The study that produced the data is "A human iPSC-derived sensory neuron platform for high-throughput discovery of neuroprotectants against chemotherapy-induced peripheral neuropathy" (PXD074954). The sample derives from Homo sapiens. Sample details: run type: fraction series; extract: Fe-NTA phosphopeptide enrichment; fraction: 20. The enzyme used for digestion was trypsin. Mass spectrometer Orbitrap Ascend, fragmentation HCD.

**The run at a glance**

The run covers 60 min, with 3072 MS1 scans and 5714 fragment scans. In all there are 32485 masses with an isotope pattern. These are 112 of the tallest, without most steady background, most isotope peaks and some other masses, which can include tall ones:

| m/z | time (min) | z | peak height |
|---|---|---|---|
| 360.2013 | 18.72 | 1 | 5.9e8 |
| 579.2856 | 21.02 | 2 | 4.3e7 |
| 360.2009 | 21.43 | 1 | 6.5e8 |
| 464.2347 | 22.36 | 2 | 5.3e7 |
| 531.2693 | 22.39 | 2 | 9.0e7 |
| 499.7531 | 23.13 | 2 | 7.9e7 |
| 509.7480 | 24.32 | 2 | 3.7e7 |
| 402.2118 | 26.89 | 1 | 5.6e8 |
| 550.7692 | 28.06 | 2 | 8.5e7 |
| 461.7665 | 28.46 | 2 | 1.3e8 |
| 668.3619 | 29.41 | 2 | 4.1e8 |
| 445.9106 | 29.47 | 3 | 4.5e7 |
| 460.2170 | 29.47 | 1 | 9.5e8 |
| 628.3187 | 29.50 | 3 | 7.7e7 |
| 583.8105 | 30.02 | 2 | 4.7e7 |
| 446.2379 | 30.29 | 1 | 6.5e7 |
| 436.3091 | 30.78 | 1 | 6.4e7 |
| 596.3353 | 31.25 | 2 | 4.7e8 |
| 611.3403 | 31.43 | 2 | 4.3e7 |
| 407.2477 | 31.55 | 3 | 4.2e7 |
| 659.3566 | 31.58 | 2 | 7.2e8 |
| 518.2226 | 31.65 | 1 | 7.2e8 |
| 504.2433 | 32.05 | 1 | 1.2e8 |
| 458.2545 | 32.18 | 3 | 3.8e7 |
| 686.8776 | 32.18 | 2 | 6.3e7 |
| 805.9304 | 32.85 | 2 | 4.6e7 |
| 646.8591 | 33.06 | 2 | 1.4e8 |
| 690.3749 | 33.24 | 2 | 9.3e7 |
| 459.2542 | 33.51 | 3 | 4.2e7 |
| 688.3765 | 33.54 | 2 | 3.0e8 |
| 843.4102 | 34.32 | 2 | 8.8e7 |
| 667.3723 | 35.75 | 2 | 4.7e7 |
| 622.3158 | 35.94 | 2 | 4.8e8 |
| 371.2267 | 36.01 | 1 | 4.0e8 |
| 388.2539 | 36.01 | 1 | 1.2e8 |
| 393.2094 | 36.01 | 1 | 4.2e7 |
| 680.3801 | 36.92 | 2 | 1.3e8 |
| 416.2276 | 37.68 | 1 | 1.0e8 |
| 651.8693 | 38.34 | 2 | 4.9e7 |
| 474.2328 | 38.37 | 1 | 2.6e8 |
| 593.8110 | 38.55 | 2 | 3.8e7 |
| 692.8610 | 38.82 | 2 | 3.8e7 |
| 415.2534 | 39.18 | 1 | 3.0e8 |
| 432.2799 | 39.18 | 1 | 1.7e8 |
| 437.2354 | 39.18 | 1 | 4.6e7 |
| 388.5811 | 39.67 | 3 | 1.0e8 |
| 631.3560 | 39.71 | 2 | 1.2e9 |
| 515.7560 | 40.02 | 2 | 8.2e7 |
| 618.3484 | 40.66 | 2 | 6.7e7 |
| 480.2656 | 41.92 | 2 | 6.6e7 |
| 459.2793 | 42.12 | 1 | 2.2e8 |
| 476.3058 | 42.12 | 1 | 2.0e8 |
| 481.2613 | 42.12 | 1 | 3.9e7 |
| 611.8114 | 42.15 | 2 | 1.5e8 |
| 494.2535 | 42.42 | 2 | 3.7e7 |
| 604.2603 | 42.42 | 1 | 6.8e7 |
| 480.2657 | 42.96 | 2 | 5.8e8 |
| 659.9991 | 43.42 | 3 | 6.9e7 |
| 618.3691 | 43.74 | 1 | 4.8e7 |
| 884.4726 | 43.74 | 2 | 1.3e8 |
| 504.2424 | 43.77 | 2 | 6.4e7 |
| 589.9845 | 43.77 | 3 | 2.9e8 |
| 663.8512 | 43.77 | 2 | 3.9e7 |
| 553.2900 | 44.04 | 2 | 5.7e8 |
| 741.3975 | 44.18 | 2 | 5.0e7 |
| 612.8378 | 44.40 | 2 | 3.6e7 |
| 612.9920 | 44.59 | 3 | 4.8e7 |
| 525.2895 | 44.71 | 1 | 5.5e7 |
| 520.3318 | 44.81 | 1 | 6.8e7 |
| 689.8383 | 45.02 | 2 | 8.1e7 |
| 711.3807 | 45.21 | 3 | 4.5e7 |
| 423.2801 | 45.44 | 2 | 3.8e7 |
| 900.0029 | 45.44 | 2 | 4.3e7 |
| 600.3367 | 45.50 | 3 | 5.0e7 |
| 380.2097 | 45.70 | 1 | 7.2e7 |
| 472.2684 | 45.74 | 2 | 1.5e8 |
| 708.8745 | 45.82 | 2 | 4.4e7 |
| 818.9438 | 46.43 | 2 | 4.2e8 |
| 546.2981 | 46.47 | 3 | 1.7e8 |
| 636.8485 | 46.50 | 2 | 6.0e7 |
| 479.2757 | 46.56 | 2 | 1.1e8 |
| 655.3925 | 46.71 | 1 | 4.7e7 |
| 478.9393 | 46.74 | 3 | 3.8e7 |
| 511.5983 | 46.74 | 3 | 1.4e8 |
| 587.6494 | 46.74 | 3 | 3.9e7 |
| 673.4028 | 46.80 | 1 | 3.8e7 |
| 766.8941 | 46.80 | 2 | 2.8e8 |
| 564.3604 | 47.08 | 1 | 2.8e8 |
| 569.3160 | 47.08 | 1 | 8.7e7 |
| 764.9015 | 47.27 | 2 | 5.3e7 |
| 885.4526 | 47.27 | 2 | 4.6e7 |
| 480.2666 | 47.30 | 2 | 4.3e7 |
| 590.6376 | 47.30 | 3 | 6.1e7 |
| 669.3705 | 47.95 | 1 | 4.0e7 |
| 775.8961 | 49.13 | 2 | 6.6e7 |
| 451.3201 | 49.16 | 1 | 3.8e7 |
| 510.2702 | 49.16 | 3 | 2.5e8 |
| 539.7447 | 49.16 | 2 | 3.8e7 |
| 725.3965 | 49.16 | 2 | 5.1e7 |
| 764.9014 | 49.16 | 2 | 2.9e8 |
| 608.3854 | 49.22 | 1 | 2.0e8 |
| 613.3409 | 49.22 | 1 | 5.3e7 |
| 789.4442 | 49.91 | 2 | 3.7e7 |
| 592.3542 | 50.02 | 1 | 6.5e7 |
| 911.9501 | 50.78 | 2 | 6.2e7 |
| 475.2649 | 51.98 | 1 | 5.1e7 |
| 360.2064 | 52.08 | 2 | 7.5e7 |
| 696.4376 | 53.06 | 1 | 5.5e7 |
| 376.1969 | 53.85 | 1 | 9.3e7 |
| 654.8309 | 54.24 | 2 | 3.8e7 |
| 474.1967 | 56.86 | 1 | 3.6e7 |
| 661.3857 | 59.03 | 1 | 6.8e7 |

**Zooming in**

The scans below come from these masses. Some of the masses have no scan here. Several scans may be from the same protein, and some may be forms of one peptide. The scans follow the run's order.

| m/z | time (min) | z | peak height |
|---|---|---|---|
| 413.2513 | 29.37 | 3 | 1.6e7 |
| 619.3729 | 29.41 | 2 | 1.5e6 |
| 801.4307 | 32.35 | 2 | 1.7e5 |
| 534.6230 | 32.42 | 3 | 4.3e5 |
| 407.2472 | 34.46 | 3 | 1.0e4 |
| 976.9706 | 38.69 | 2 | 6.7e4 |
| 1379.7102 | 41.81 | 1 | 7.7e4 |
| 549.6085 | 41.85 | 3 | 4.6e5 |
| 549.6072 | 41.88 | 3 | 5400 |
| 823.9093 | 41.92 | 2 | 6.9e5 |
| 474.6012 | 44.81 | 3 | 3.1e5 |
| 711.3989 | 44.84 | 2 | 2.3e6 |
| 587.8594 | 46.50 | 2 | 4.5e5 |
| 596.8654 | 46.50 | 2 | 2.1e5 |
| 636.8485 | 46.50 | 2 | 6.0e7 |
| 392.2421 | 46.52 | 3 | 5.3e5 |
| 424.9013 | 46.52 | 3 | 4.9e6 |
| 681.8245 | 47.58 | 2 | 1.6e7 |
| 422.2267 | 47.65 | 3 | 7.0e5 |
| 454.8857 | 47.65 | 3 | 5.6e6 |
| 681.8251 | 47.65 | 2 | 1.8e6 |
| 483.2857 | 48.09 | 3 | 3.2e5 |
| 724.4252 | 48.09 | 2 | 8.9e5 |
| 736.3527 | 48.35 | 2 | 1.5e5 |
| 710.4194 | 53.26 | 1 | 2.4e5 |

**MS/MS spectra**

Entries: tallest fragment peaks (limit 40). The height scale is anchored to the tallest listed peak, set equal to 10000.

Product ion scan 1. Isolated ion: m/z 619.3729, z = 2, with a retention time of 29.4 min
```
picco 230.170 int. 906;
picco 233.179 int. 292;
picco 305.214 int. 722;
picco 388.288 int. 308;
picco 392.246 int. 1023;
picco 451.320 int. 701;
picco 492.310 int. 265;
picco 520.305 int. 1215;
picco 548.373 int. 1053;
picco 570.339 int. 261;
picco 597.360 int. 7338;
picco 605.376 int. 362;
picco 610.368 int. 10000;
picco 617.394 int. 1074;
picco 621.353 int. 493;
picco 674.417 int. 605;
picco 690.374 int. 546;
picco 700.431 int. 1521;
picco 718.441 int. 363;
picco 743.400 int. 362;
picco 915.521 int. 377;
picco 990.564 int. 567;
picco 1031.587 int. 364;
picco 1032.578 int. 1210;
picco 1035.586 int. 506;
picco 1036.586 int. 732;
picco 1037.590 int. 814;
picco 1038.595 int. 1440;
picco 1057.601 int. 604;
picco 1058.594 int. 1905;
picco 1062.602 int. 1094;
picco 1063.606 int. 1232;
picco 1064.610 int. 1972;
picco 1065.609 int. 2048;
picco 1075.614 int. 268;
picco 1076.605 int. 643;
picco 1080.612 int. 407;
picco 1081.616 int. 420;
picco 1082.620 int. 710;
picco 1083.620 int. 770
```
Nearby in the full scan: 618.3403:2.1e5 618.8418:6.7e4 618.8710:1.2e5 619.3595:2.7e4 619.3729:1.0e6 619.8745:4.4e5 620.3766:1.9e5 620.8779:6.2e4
Candidates: {"[+304.2071]-SGGPSPK[+304.2071]": 0.90}
Protein: RNA binding motif protein, X-linked-like-1 (RBMXL1, Q96E39)
What each peak is: 610.368: precursor-H2O²⁺, 617.394: y3-H2O, 548.373: y2, 392.246: b1, 305.214: cleaved tag, 451.320: y1, 690.374: b5

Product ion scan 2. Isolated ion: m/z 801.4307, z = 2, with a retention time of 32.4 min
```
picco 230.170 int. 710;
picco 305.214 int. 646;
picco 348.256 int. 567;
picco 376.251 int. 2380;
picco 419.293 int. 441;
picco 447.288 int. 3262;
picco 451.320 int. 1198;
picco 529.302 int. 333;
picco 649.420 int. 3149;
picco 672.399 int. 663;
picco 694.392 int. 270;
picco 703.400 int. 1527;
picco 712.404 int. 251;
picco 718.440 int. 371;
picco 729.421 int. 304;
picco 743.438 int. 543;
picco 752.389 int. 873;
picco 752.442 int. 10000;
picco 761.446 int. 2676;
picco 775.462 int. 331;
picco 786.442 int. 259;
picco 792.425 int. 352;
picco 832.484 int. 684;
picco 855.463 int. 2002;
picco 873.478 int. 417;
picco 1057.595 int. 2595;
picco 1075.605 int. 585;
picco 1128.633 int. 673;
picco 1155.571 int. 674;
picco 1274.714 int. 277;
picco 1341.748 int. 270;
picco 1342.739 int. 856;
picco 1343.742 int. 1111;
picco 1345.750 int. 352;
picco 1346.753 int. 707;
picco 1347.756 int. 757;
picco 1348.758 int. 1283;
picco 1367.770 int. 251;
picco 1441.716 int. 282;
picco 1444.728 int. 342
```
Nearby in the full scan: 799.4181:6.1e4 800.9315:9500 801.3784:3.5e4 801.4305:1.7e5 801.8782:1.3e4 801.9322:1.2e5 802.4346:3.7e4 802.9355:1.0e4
Candidates: {"[+304.2071]-AAPQGGS[+79.9663]PTK[+304.2071]": 0.95}
Protein: Catenin delta-2 (CTNND2, Q9UQB3)
What each peak is: 752.442: precursor-H3PO4²⁺, 447.288: b2, 649.420: y3, 1057.595: y8-H3PO4, 376.251: b1, 855.463: b7-H3PO4, 451.320: y1, 832.484: y6-H3PO4, 1155.571: y8, 1128.633: y9-H3PO4, 672.399: b4, 305.214: cleaved tag, 348.256: a1, 419.293: a2, 718.440: y4-H3PO4, 792.425: precursor-H2O²⁺, 529.302: y8-H3PO4²⁺, 775.462: y5-H3PO4, 729.421: b5, 786.442: b6

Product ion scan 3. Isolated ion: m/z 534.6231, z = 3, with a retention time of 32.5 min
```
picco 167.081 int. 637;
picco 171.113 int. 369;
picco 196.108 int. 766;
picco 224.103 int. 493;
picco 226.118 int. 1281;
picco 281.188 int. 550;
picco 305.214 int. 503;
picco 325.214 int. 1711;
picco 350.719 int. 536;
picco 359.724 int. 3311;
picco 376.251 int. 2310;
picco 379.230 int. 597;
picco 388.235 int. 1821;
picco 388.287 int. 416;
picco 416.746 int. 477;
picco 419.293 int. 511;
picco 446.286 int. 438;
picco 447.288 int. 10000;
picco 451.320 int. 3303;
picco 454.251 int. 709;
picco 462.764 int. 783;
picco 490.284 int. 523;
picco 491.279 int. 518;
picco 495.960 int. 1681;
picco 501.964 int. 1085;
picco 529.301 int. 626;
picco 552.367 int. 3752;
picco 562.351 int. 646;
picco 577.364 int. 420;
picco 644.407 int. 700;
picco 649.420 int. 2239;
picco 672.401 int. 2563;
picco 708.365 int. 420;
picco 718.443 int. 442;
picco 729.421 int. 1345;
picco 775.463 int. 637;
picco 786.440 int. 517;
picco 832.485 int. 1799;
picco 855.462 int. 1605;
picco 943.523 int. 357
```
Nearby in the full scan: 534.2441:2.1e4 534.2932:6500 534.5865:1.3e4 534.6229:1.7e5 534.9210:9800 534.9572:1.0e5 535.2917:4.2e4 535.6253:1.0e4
Same neutral mass as scan 2, in a different charge state and at about the same time. The peaks in common include scan 2's b1, b2, b4, b5, b6, y1 and y3.
Candidates: {"[+304.2071]-AAPQGGS[+79.9663]PTK[+304.2071]": 0.99}
Protein: Catenin delta-2 (CTNND2, Q9UQB3)
What each peak is: 447.288: b2, 552.367: y2, 359.724: y4-H3PO4²⁺, 451.320: y1, 672.401: b4, 376.251: b1, 649.420: y3, 388.235: y5-H3PO4²⁺, 832.485: y6-H3PO4, 325.214: y3²⁺, 855.462: b7-H3PO4, 729.421: b5, 226.118: int PQ, 501.964: precursor-H3PO4³⁺, 644.407: a4, 775.463: y5-H3PO4, 529.301: y8-H3PO4²⁺, 786.440: b6, 419.293: a2, 305.214: cleaved tag, 416.746: y6-H3PO4²⁺, 718.443: y4-H3PO4

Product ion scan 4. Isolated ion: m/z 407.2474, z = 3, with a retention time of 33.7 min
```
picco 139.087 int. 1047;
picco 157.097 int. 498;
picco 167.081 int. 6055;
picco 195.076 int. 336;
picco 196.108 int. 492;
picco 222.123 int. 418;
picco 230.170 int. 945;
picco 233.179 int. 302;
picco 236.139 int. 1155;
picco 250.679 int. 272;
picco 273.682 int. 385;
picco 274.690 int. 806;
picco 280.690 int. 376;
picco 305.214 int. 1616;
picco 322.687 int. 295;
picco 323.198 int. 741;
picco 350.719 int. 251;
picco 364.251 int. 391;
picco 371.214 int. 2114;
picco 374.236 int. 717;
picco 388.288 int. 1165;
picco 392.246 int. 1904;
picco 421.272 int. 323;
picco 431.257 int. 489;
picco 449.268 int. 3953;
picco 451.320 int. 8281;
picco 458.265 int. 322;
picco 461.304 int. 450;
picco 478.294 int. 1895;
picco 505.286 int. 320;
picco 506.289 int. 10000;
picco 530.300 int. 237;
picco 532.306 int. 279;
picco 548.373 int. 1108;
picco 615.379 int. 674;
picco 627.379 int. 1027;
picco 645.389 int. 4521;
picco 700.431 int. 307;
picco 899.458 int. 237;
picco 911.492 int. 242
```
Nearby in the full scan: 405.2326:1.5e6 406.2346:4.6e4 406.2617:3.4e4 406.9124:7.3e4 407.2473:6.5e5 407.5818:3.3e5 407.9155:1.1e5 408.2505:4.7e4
Against scan 1, this peptide measures about 18.01 Da lighter. Shared peaks include scan 1's b1, y1 and y2.
Candidates: {"[+304.2071]-SGGPS[-18.0106]PK[+304.2071]": 0.85, "none of these": 0.15}
Protein: RNA binding motif protein, X-linked-like-1 (RBMXL1, Q96E39)
What each peak is: 506.289: b3, 451.320: y1, 167.081: int PS[-18.0106], 449.268: b2, 392.246: b1, 478.294: a3, 305.214: cleaved tag, 548.373: y2, 139.087: int PS[-18.0106]-CO, 274.690: y2²⁺, 431.257: b2-H2O, 364.251: a1, 421.272: a2

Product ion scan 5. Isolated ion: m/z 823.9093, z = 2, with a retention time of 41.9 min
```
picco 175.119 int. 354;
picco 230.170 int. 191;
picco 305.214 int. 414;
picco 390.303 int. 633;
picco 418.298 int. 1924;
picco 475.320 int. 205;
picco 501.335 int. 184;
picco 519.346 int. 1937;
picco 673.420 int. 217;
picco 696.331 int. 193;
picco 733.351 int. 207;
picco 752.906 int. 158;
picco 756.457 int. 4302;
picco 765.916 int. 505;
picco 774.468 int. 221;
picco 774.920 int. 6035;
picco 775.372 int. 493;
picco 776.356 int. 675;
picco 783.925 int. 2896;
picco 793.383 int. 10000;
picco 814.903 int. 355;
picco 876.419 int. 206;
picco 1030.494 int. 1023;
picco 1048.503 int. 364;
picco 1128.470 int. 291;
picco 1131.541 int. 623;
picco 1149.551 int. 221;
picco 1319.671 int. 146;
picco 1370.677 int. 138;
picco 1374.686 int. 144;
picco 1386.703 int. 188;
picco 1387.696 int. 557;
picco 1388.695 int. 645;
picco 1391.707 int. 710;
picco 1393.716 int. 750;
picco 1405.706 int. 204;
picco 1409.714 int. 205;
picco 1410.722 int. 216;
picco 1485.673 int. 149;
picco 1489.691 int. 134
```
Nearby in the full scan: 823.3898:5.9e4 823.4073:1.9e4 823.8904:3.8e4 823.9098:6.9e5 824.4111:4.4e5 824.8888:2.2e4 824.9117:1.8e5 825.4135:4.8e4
Candidates: {"[+304.2071]-ITPGT[+79.9663]PPSYSSR": 0.99}
Protein: Microtubule-associated protein 2 (MAP2, P11137)
What each peak is: 793.383: y7, 774.920: precursor-H3PO4²⁺, 756.457: b5-H3PO4, 519.346: b2, 418.298: b1, 1030.494: y10-H3PO4, 776.356: y7-NH3, 390.303: a1, 1131.541: y11-H3PO4, 775.372: y7-H2O, 305.214: cleaved tag, 814.903: precursor-H2O²⁺, 175.119: y1, 1128.470: y10, 673.420: b4, 876.419: y8-H3PO4, 696.331: y6, 501.335: b2-H2O

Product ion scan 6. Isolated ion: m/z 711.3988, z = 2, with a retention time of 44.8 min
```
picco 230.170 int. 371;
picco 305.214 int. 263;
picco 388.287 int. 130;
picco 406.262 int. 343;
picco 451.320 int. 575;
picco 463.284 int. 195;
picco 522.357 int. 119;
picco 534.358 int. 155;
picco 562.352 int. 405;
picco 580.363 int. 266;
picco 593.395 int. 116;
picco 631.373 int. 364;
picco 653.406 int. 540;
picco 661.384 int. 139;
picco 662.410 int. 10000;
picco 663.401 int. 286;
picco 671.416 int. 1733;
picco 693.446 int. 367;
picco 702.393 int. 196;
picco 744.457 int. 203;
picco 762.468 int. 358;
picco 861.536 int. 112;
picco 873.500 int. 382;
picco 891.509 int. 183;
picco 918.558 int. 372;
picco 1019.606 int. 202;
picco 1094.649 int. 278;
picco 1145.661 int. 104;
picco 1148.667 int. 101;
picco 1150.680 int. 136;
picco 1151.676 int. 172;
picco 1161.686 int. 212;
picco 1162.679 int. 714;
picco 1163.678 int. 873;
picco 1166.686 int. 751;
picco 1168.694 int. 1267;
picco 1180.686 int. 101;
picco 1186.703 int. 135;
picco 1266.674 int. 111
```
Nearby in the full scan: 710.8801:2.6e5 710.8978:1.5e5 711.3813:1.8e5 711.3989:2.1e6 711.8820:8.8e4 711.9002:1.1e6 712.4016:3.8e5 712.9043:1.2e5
Candidates: {"[+304.2071]-TGVS[+79.9663]LEK[+304.2071]": 0.99}
Protein: DENN domain-containing protein 5A (DENND5A, Q6IQ26)
What each peak is: 662.410: precursor-H3PO4²⁺, 451.320: y1, 562.352: b3, 873.500: b6-H3PO4, 918.558: y6-H3PO4, 693.446: y3, 631.373: b4-H3PO4, 762.468: y4-H3PO4, 406.262: b1, 580.363: y2, 305.214: cleaved tag, 744.457: b5-H3PO4, 702.393: precursor-H2O²⁺, 463.284: b2, 534.358: a3, 861.536: y5-H3PO4

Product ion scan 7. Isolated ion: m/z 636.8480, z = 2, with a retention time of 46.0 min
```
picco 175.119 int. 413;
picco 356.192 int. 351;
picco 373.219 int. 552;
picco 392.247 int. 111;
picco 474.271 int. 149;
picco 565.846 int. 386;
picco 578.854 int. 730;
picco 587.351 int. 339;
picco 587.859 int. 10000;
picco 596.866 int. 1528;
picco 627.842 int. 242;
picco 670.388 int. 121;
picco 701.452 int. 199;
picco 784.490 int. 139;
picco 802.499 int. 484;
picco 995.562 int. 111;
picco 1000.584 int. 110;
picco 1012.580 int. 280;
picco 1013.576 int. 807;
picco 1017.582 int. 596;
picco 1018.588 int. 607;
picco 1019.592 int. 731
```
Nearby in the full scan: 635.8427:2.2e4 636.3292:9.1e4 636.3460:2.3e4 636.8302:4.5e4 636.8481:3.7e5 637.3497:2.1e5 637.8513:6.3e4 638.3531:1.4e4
Candidates: {"[+304.2071]-SLT[+79.9663]LTPTR": 0.95}
Protein: Girdin (CCDC88A, Q3V6T2)
What each peak is: 587.859: precursor-H3PO4²⁺, 373.219: y3, 802.499: b5-H3PO4, 175.119: y1, 356.192: y3-NH3, 587.351: y5, 627.842: precursor-H2O²⁺, 701.452: b4-H3PO4, 474.271: y4, 670.388: y6-H3PO4, 392.247: b1

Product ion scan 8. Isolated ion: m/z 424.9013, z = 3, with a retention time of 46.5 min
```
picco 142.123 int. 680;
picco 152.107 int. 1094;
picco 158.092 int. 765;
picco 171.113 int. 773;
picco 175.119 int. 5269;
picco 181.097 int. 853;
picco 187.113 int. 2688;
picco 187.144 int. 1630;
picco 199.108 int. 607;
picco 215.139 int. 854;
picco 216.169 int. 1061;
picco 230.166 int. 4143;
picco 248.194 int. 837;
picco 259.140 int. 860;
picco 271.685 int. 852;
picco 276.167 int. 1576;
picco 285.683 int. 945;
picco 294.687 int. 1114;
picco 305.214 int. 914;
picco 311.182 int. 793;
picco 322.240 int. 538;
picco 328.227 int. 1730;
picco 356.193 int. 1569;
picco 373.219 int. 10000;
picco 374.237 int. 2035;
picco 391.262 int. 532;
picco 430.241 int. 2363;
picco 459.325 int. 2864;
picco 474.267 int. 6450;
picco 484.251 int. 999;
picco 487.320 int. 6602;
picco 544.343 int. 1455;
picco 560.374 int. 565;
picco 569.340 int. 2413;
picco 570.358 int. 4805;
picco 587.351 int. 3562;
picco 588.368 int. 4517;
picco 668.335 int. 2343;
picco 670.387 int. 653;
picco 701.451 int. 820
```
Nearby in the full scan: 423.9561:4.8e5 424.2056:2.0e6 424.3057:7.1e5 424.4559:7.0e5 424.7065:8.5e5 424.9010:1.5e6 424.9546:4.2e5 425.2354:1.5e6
Same neutral mass as scan 7, at another charge. A modification may sit on another residue here, which would move the fragments between the two sites. The peaks in common include that scan's y1, y3, y4 and y5.
Candidates: {"[+304.2071]-S[+79.9663]LTLTPTR": 0.99}
Protein: Girdin (CCDC88A, Q3V6T2)
What each peak is: 373.219: y3, 487.320: b2-H3PO4, 474.267: y4, 175.119: y1, 588.368: b3-H3PO4, 587.351: y5, 187.113: y3²⁺, 569.340: y5-H2O, 668.335: b3-H2O, 187.144: int LT-CO, 276.167: y2, 356.193: y3-NH3, 305.214: cleaved tag, 259.140: y2-NH3, 215.139: int LT, 181.097: int TP-H2O, 701.451: b4-H3PO4, 171.113: int TP-CO, 158.092: y1-NH3, 670.387: y6-H2O, 199.108: int TP

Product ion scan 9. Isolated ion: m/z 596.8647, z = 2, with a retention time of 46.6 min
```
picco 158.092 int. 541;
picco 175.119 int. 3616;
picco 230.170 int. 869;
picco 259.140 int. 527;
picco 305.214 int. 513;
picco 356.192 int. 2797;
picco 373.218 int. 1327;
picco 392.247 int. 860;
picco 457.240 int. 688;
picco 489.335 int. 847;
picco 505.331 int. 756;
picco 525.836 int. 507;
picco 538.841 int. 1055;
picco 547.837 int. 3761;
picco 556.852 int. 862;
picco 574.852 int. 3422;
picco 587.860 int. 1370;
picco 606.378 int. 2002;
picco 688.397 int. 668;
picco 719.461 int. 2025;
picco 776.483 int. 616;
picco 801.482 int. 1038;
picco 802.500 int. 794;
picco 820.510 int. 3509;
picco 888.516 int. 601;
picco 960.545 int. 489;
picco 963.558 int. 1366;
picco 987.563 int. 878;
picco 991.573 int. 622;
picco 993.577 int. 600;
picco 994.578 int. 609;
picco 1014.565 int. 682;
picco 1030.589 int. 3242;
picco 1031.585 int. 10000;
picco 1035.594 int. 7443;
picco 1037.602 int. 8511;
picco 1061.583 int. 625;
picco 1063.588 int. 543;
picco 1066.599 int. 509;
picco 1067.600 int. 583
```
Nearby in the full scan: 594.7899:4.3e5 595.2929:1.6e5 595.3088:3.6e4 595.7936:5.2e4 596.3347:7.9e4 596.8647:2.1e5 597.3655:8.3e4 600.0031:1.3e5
Relative to scan 7, the neutral mass is about 79.97 Da lighter. Shared peaks include scan 7's b1, y1 and y3.
Candidates: {"[+304.2071]-SLTLTPTR": 0.99}
Protein: Girdin (CCDC88A, Q3V6T2)
What each peak is: 175.119: y1, 820.510: b5, 356.192: y3-NH3, 719.461: b4, 606.378: b3, 587.860: precursor-H2O²⁺, 373.218: y3, 801.482: y7, 392.247: b1, 802.500: b5-H2O, 505.331: b2, 457.240: y4-NH3, 688.397: y6, 158.092: y1-NH3, 259.140: y2-NH3, 305.214: cleaved tag

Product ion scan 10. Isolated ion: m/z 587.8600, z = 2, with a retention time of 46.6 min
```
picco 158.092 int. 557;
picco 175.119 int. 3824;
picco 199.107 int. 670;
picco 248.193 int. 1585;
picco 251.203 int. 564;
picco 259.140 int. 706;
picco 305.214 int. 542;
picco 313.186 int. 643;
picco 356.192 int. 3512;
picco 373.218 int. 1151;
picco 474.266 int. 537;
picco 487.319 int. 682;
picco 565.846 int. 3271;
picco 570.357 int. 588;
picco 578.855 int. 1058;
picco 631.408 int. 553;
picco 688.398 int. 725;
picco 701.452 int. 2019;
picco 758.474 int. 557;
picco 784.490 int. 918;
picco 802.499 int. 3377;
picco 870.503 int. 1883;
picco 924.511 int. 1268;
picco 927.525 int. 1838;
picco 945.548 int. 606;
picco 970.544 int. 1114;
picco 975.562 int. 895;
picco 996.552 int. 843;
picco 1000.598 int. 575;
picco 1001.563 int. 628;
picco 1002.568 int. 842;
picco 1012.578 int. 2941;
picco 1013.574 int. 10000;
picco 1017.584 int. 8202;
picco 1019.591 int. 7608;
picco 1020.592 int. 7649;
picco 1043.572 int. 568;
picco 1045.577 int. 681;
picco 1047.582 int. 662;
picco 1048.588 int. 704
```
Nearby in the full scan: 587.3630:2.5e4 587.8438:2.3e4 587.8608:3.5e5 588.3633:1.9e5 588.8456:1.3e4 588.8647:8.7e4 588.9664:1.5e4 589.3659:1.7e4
Relative to scan 9, the neutral mass is about 18.01 Da lighter. Recurring here: scan 9's y1, y3 and y6. Shifted by that mass: scan 9's b2 to 487.319, b4 to 701.452, b5 to 802.499.
Candidates: {"[+304.2071]-S[-18.0106]LTLTPTR": 0.85, "none of these": 0.15}
Protein: Girdin (CCDC88A, Q3V6T2)
What each peak is: 175.119: y1, 356.192: y3-NH3, 802.499: b5, 701.452: b4, 373.218: y3, 578.855: precursor-H2O²⁺, 784.490: b5-H2O, 688.398: y6, 259.140: y2-NH3, 487.319: b2, 570.357: b3-H2O, 1000.598: b7, 158.092: y1-NH3, 305.214: cleaved tag, 474.266: y4

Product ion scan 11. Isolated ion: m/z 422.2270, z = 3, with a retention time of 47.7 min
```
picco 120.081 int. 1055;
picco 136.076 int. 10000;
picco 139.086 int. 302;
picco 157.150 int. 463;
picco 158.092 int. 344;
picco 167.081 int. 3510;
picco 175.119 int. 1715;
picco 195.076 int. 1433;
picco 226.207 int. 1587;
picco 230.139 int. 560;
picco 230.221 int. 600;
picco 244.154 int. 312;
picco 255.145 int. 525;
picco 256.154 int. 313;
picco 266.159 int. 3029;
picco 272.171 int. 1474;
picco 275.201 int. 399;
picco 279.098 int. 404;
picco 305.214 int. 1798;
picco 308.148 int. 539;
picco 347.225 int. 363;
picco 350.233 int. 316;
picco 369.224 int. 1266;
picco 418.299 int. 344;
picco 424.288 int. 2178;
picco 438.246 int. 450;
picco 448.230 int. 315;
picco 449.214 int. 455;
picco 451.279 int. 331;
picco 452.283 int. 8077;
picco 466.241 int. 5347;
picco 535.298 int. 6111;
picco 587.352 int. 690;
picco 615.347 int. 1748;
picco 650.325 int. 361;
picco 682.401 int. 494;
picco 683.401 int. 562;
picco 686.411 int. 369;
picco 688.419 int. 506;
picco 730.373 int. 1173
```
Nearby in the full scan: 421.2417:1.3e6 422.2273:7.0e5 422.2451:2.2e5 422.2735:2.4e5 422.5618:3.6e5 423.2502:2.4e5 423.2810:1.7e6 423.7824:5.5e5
Candidates: {"[+304.2071]-FYDPS[-18.0106]PPR": 0.90}
Protein: Girdin (CCDC88A, Q3V6T2)
What each peak is: 136.076: imm Y, 452.283: b1, 535.298: y5, 167.081: int PS[-18.0106], 424.288: a1, 305.214: cleaved tag, 615.347: b2, 175.119: y1, 272.171: y2, 369.224: y3, 730.373: b3, 120.081: imm F, 587.352: a2, 255.145: y2-NH3, 438.246: y4, 279.098: int YD, 650.325: y6, 158.092: y1-NH3, 139.086: int PS[-18.0106]-CO

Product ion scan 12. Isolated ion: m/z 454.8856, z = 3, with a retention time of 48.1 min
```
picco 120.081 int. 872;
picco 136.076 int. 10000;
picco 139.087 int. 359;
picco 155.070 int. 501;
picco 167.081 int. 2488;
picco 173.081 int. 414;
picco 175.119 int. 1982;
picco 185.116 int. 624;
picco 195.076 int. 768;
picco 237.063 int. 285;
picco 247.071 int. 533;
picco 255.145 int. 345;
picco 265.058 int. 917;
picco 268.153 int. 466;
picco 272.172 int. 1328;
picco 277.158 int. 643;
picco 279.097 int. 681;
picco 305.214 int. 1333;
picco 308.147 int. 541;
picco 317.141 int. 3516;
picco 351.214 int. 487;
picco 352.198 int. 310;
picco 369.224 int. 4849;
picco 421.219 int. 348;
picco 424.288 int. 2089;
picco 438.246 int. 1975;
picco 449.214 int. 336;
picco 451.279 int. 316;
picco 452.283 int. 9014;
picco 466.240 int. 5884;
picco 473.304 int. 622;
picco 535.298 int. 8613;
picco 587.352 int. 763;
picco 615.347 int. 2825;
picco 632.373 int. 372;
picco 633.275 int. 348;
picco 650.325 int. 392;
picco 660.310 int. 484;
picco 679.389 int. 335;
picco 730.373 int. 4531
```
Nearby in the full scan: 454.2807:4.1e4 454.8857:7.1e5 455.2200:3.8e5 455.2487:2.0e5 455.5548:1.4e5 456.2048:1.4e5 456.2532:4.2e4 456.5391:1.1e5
Against scan 11, this peptide measures about 97.98 Da heavier. Shared peaks include that scan's b1, b2, b3, y1, y2 and y3. Moved by the same mass: that scan's y5 to 633.275.
Candidates: {"[+304.2071]-FYDPS[+79.9663]PPR": 0.99}
Protein: Girdin (CCDC88A, Q3V6T2)
What each peak is: 136.076: imm Y, 452.283: b1, 535.298: y5-H3PO4, 369.224: y3, 730.373: b3, 317.141: y5²⁺, 615.347: b2, 424.288: a1, 175.119: y1, 438.246: y4-H3PO4, 305.214: cleaved tag, 272.172: y2, 265.058: int PS[+79.9663], 120.081: imm F, 587.352: a2, 279.097: int YD, 185.116: y3²⁺, 351.214: y3-H2O, 268.153: y5-H3PO4²⁺, 650.325: y6-H3PO4, 633.275: y5, 255.145: y2-NH3, 449.214: precursor-NH3³⁺, 352.198: y3-NH3, 237.063: int PS[+79.9663]-CO

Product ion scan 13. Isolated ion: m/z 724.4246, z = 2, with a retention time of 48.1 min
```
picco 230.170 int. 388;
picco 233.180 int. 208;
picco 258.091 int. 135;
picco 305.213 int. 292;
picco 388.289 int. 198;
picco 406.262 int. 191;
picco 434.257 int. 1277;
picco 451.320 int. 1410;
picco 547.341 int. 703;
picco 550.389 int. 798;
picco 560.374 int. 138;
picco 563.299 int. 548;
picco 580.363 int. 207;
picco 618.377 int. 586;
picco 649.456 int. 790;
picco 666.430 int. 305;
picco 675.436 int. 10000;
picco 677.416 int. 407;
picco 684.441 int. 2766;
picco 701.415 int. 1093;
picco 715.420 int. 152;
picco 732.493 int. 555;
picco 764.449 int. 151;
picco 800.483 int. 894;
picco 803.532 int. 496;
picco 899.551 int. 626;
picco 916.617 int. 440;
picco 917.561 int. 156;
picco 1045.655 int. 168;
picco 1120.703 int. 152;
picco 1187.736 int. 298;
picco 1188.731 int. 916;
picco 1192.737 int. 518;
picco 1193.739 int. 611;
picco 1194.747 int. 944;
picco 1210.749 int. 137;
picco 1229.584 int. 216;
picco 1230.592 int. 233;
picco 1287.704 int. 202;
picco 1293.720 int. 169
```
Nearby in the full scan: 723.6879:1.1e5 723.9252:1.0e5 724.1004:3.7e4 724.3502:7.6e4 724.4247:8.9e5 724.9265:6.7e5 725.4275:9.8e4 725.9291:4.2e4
Candidates: {"[+304.2071]-EIAT[+79.9663]VVK[+304.2071]": 0.95}
Protein: Aspartate aminotransferase, mitochondrial (GOT2, P00505)
What each peak is: 675.436: precursor-H3PO4²⁺, 451.320: y1, 434.257: b1, 701.415: b4-H3PO4, 800.483: b5-H3PO4, 550.389: y2, 649.456: y3, 547.341: b2, 899.551: b6-H3PO4, 618.377: b3, 732.493: y4-H3PO4, 803.532: y5-H3PO4, 916.617: y6-H3PO4, 305.213: cleaved tag, 406.262: a1, 715.420: precursor-H2O²⁺

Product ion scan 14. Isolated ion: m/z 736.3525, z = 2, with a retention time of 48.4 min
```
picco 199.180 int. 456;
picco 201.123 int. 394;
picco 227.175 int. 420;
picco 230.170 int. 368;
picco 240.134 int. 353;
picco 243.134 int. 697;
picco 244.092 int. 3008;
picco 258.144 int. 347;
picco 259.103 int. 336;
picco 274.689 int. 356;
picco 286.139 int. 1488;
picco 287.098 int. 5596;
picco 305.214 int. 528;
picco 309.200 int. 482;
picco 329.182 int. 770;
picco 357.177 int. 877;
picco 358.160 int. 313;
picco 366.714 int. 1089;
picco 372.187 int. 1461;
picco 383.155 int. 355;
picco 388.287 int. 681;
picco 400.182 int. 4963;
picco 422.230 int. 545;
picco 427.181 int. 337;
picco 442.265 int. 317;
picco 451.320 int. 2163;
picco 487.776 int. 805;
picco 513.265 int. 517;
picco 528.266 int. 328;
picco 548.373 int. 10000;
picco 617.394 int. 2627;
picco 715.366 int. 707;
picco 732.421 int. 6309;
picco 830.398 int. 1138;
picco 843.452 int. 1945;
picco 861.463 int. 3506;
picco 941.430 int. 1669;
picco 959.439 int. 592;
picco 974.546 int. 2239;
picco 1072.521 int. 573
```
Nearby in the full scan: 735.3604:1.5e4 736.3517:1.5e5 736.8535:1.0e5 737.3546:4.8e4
Candidates: unidentified

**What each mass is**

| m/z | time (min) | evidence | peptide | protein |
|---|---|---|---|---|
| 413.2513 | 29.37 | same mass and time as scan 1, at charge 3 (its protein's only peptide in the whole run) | [+304.2071]-SGGPSPK[+304.2071] | RBMXL1 (rests on one peptide) |
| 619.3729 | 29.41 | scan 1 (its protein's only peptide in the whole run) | [+304.2071]-SGGPSPK[+304.2071] | RBMXL1 (rests on one peptide) |
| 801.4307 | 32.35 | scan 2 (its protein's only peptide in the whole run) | [+304.2071]-AAPQGGS[+79.9663]PTK[+304.2071] | CTNND2 (rests on one peptide) |
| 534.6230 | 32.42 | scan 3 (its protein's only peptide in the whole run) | [+304.2071]-AAPQGGS[+79.9663]PTK[+304.2071] | CTNND2 (rests on one peptide) |
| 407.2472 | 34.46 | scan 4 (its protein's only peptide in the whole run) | [+304.2071]-SGGPS[-18.0106]PK[+304.2071] | RBMXL1 (rests on one peptide) |
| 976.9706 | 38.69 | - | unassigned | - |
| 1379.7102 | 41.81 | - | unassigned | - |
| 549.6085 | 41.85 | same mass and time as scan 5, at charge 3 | [+304.2071]-ITPGT[+79.9663]PPSYSSR | MAP2 |
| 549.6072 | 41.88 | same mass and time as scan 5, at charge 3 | [+304.2071]-ITPGT[+79.9663]PPSYSSR | MAP2 |
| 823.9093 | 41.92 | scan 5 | [+304.2071]-ITPGT[+79.9663]PPSYSSR | MAP2 |
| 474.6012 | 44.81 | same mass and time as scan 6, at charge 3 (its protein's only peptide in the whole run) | [+304.2071]-TGVS[+79.9663]LEK[+304.2071] | DENND5A (rests on one peptide) |
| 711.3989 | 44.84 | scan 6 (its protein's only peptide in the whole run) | [+304.2071]-TGVS[+79.9663]LEK[+304.2071] | DENND5A (rests on one peptide) |
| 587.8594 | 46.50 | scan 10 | [+304.2071]-S[-18.0106]LTLTPTR | CCDC88A |
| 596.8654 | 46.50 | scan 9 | [+304.2071]-SLTLTPTR | CCDC88A |
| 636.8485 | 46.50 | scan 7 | [+304.2071]-SLT[+79.9663]LTPTR | CCDC88A |
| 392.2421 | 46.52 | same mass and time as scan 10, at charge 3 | [+304.2071]-S[-18.0106]LTLTPTR | CCDC88A |
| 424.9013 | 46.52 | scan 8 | [+304.2071]-S[+79.9663]LTLTPTR | CCDC88A |
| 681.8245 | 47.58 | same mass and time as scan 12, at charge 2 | [+304.2071]-FYDPS[+79.9663]PPR | CCDC88A |
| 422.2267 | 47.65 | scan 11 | [+304.2071]-FYDPS[-18.0106]PPR | CCDC88A |
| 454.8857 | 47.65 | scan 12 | [+304.2071]-FYDPS[+79.9663]PPR | CCDC88A |
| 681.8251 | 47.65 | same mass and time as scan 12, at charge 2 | [+304.2071]-FYDPS[+79.9663]PPR | CCDC88A |
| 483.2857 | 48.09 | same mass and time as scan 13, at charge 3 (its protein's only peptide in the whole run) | [+304.2071]-EIAT[+79.9663]VVK[+304.2071] | GOT2 (rests on one peptide) |
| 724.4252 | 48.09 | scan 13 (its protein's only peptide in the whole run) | [+304.2071]-EIAT[+79.9663]VVK[+304.2071] | GOT2 (rests on one peptide) |
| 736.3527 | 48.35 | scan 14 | unassigned | - |
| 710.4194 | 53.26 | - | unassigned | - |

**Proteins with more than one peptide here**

- Scans 7, 8, 9, 10, 11 and 12: 2 peptides of Girdin (CCDC88A, Q3V6T2). These scans cover residues 1383-1390 and 1417-1424 of its 1871 residues.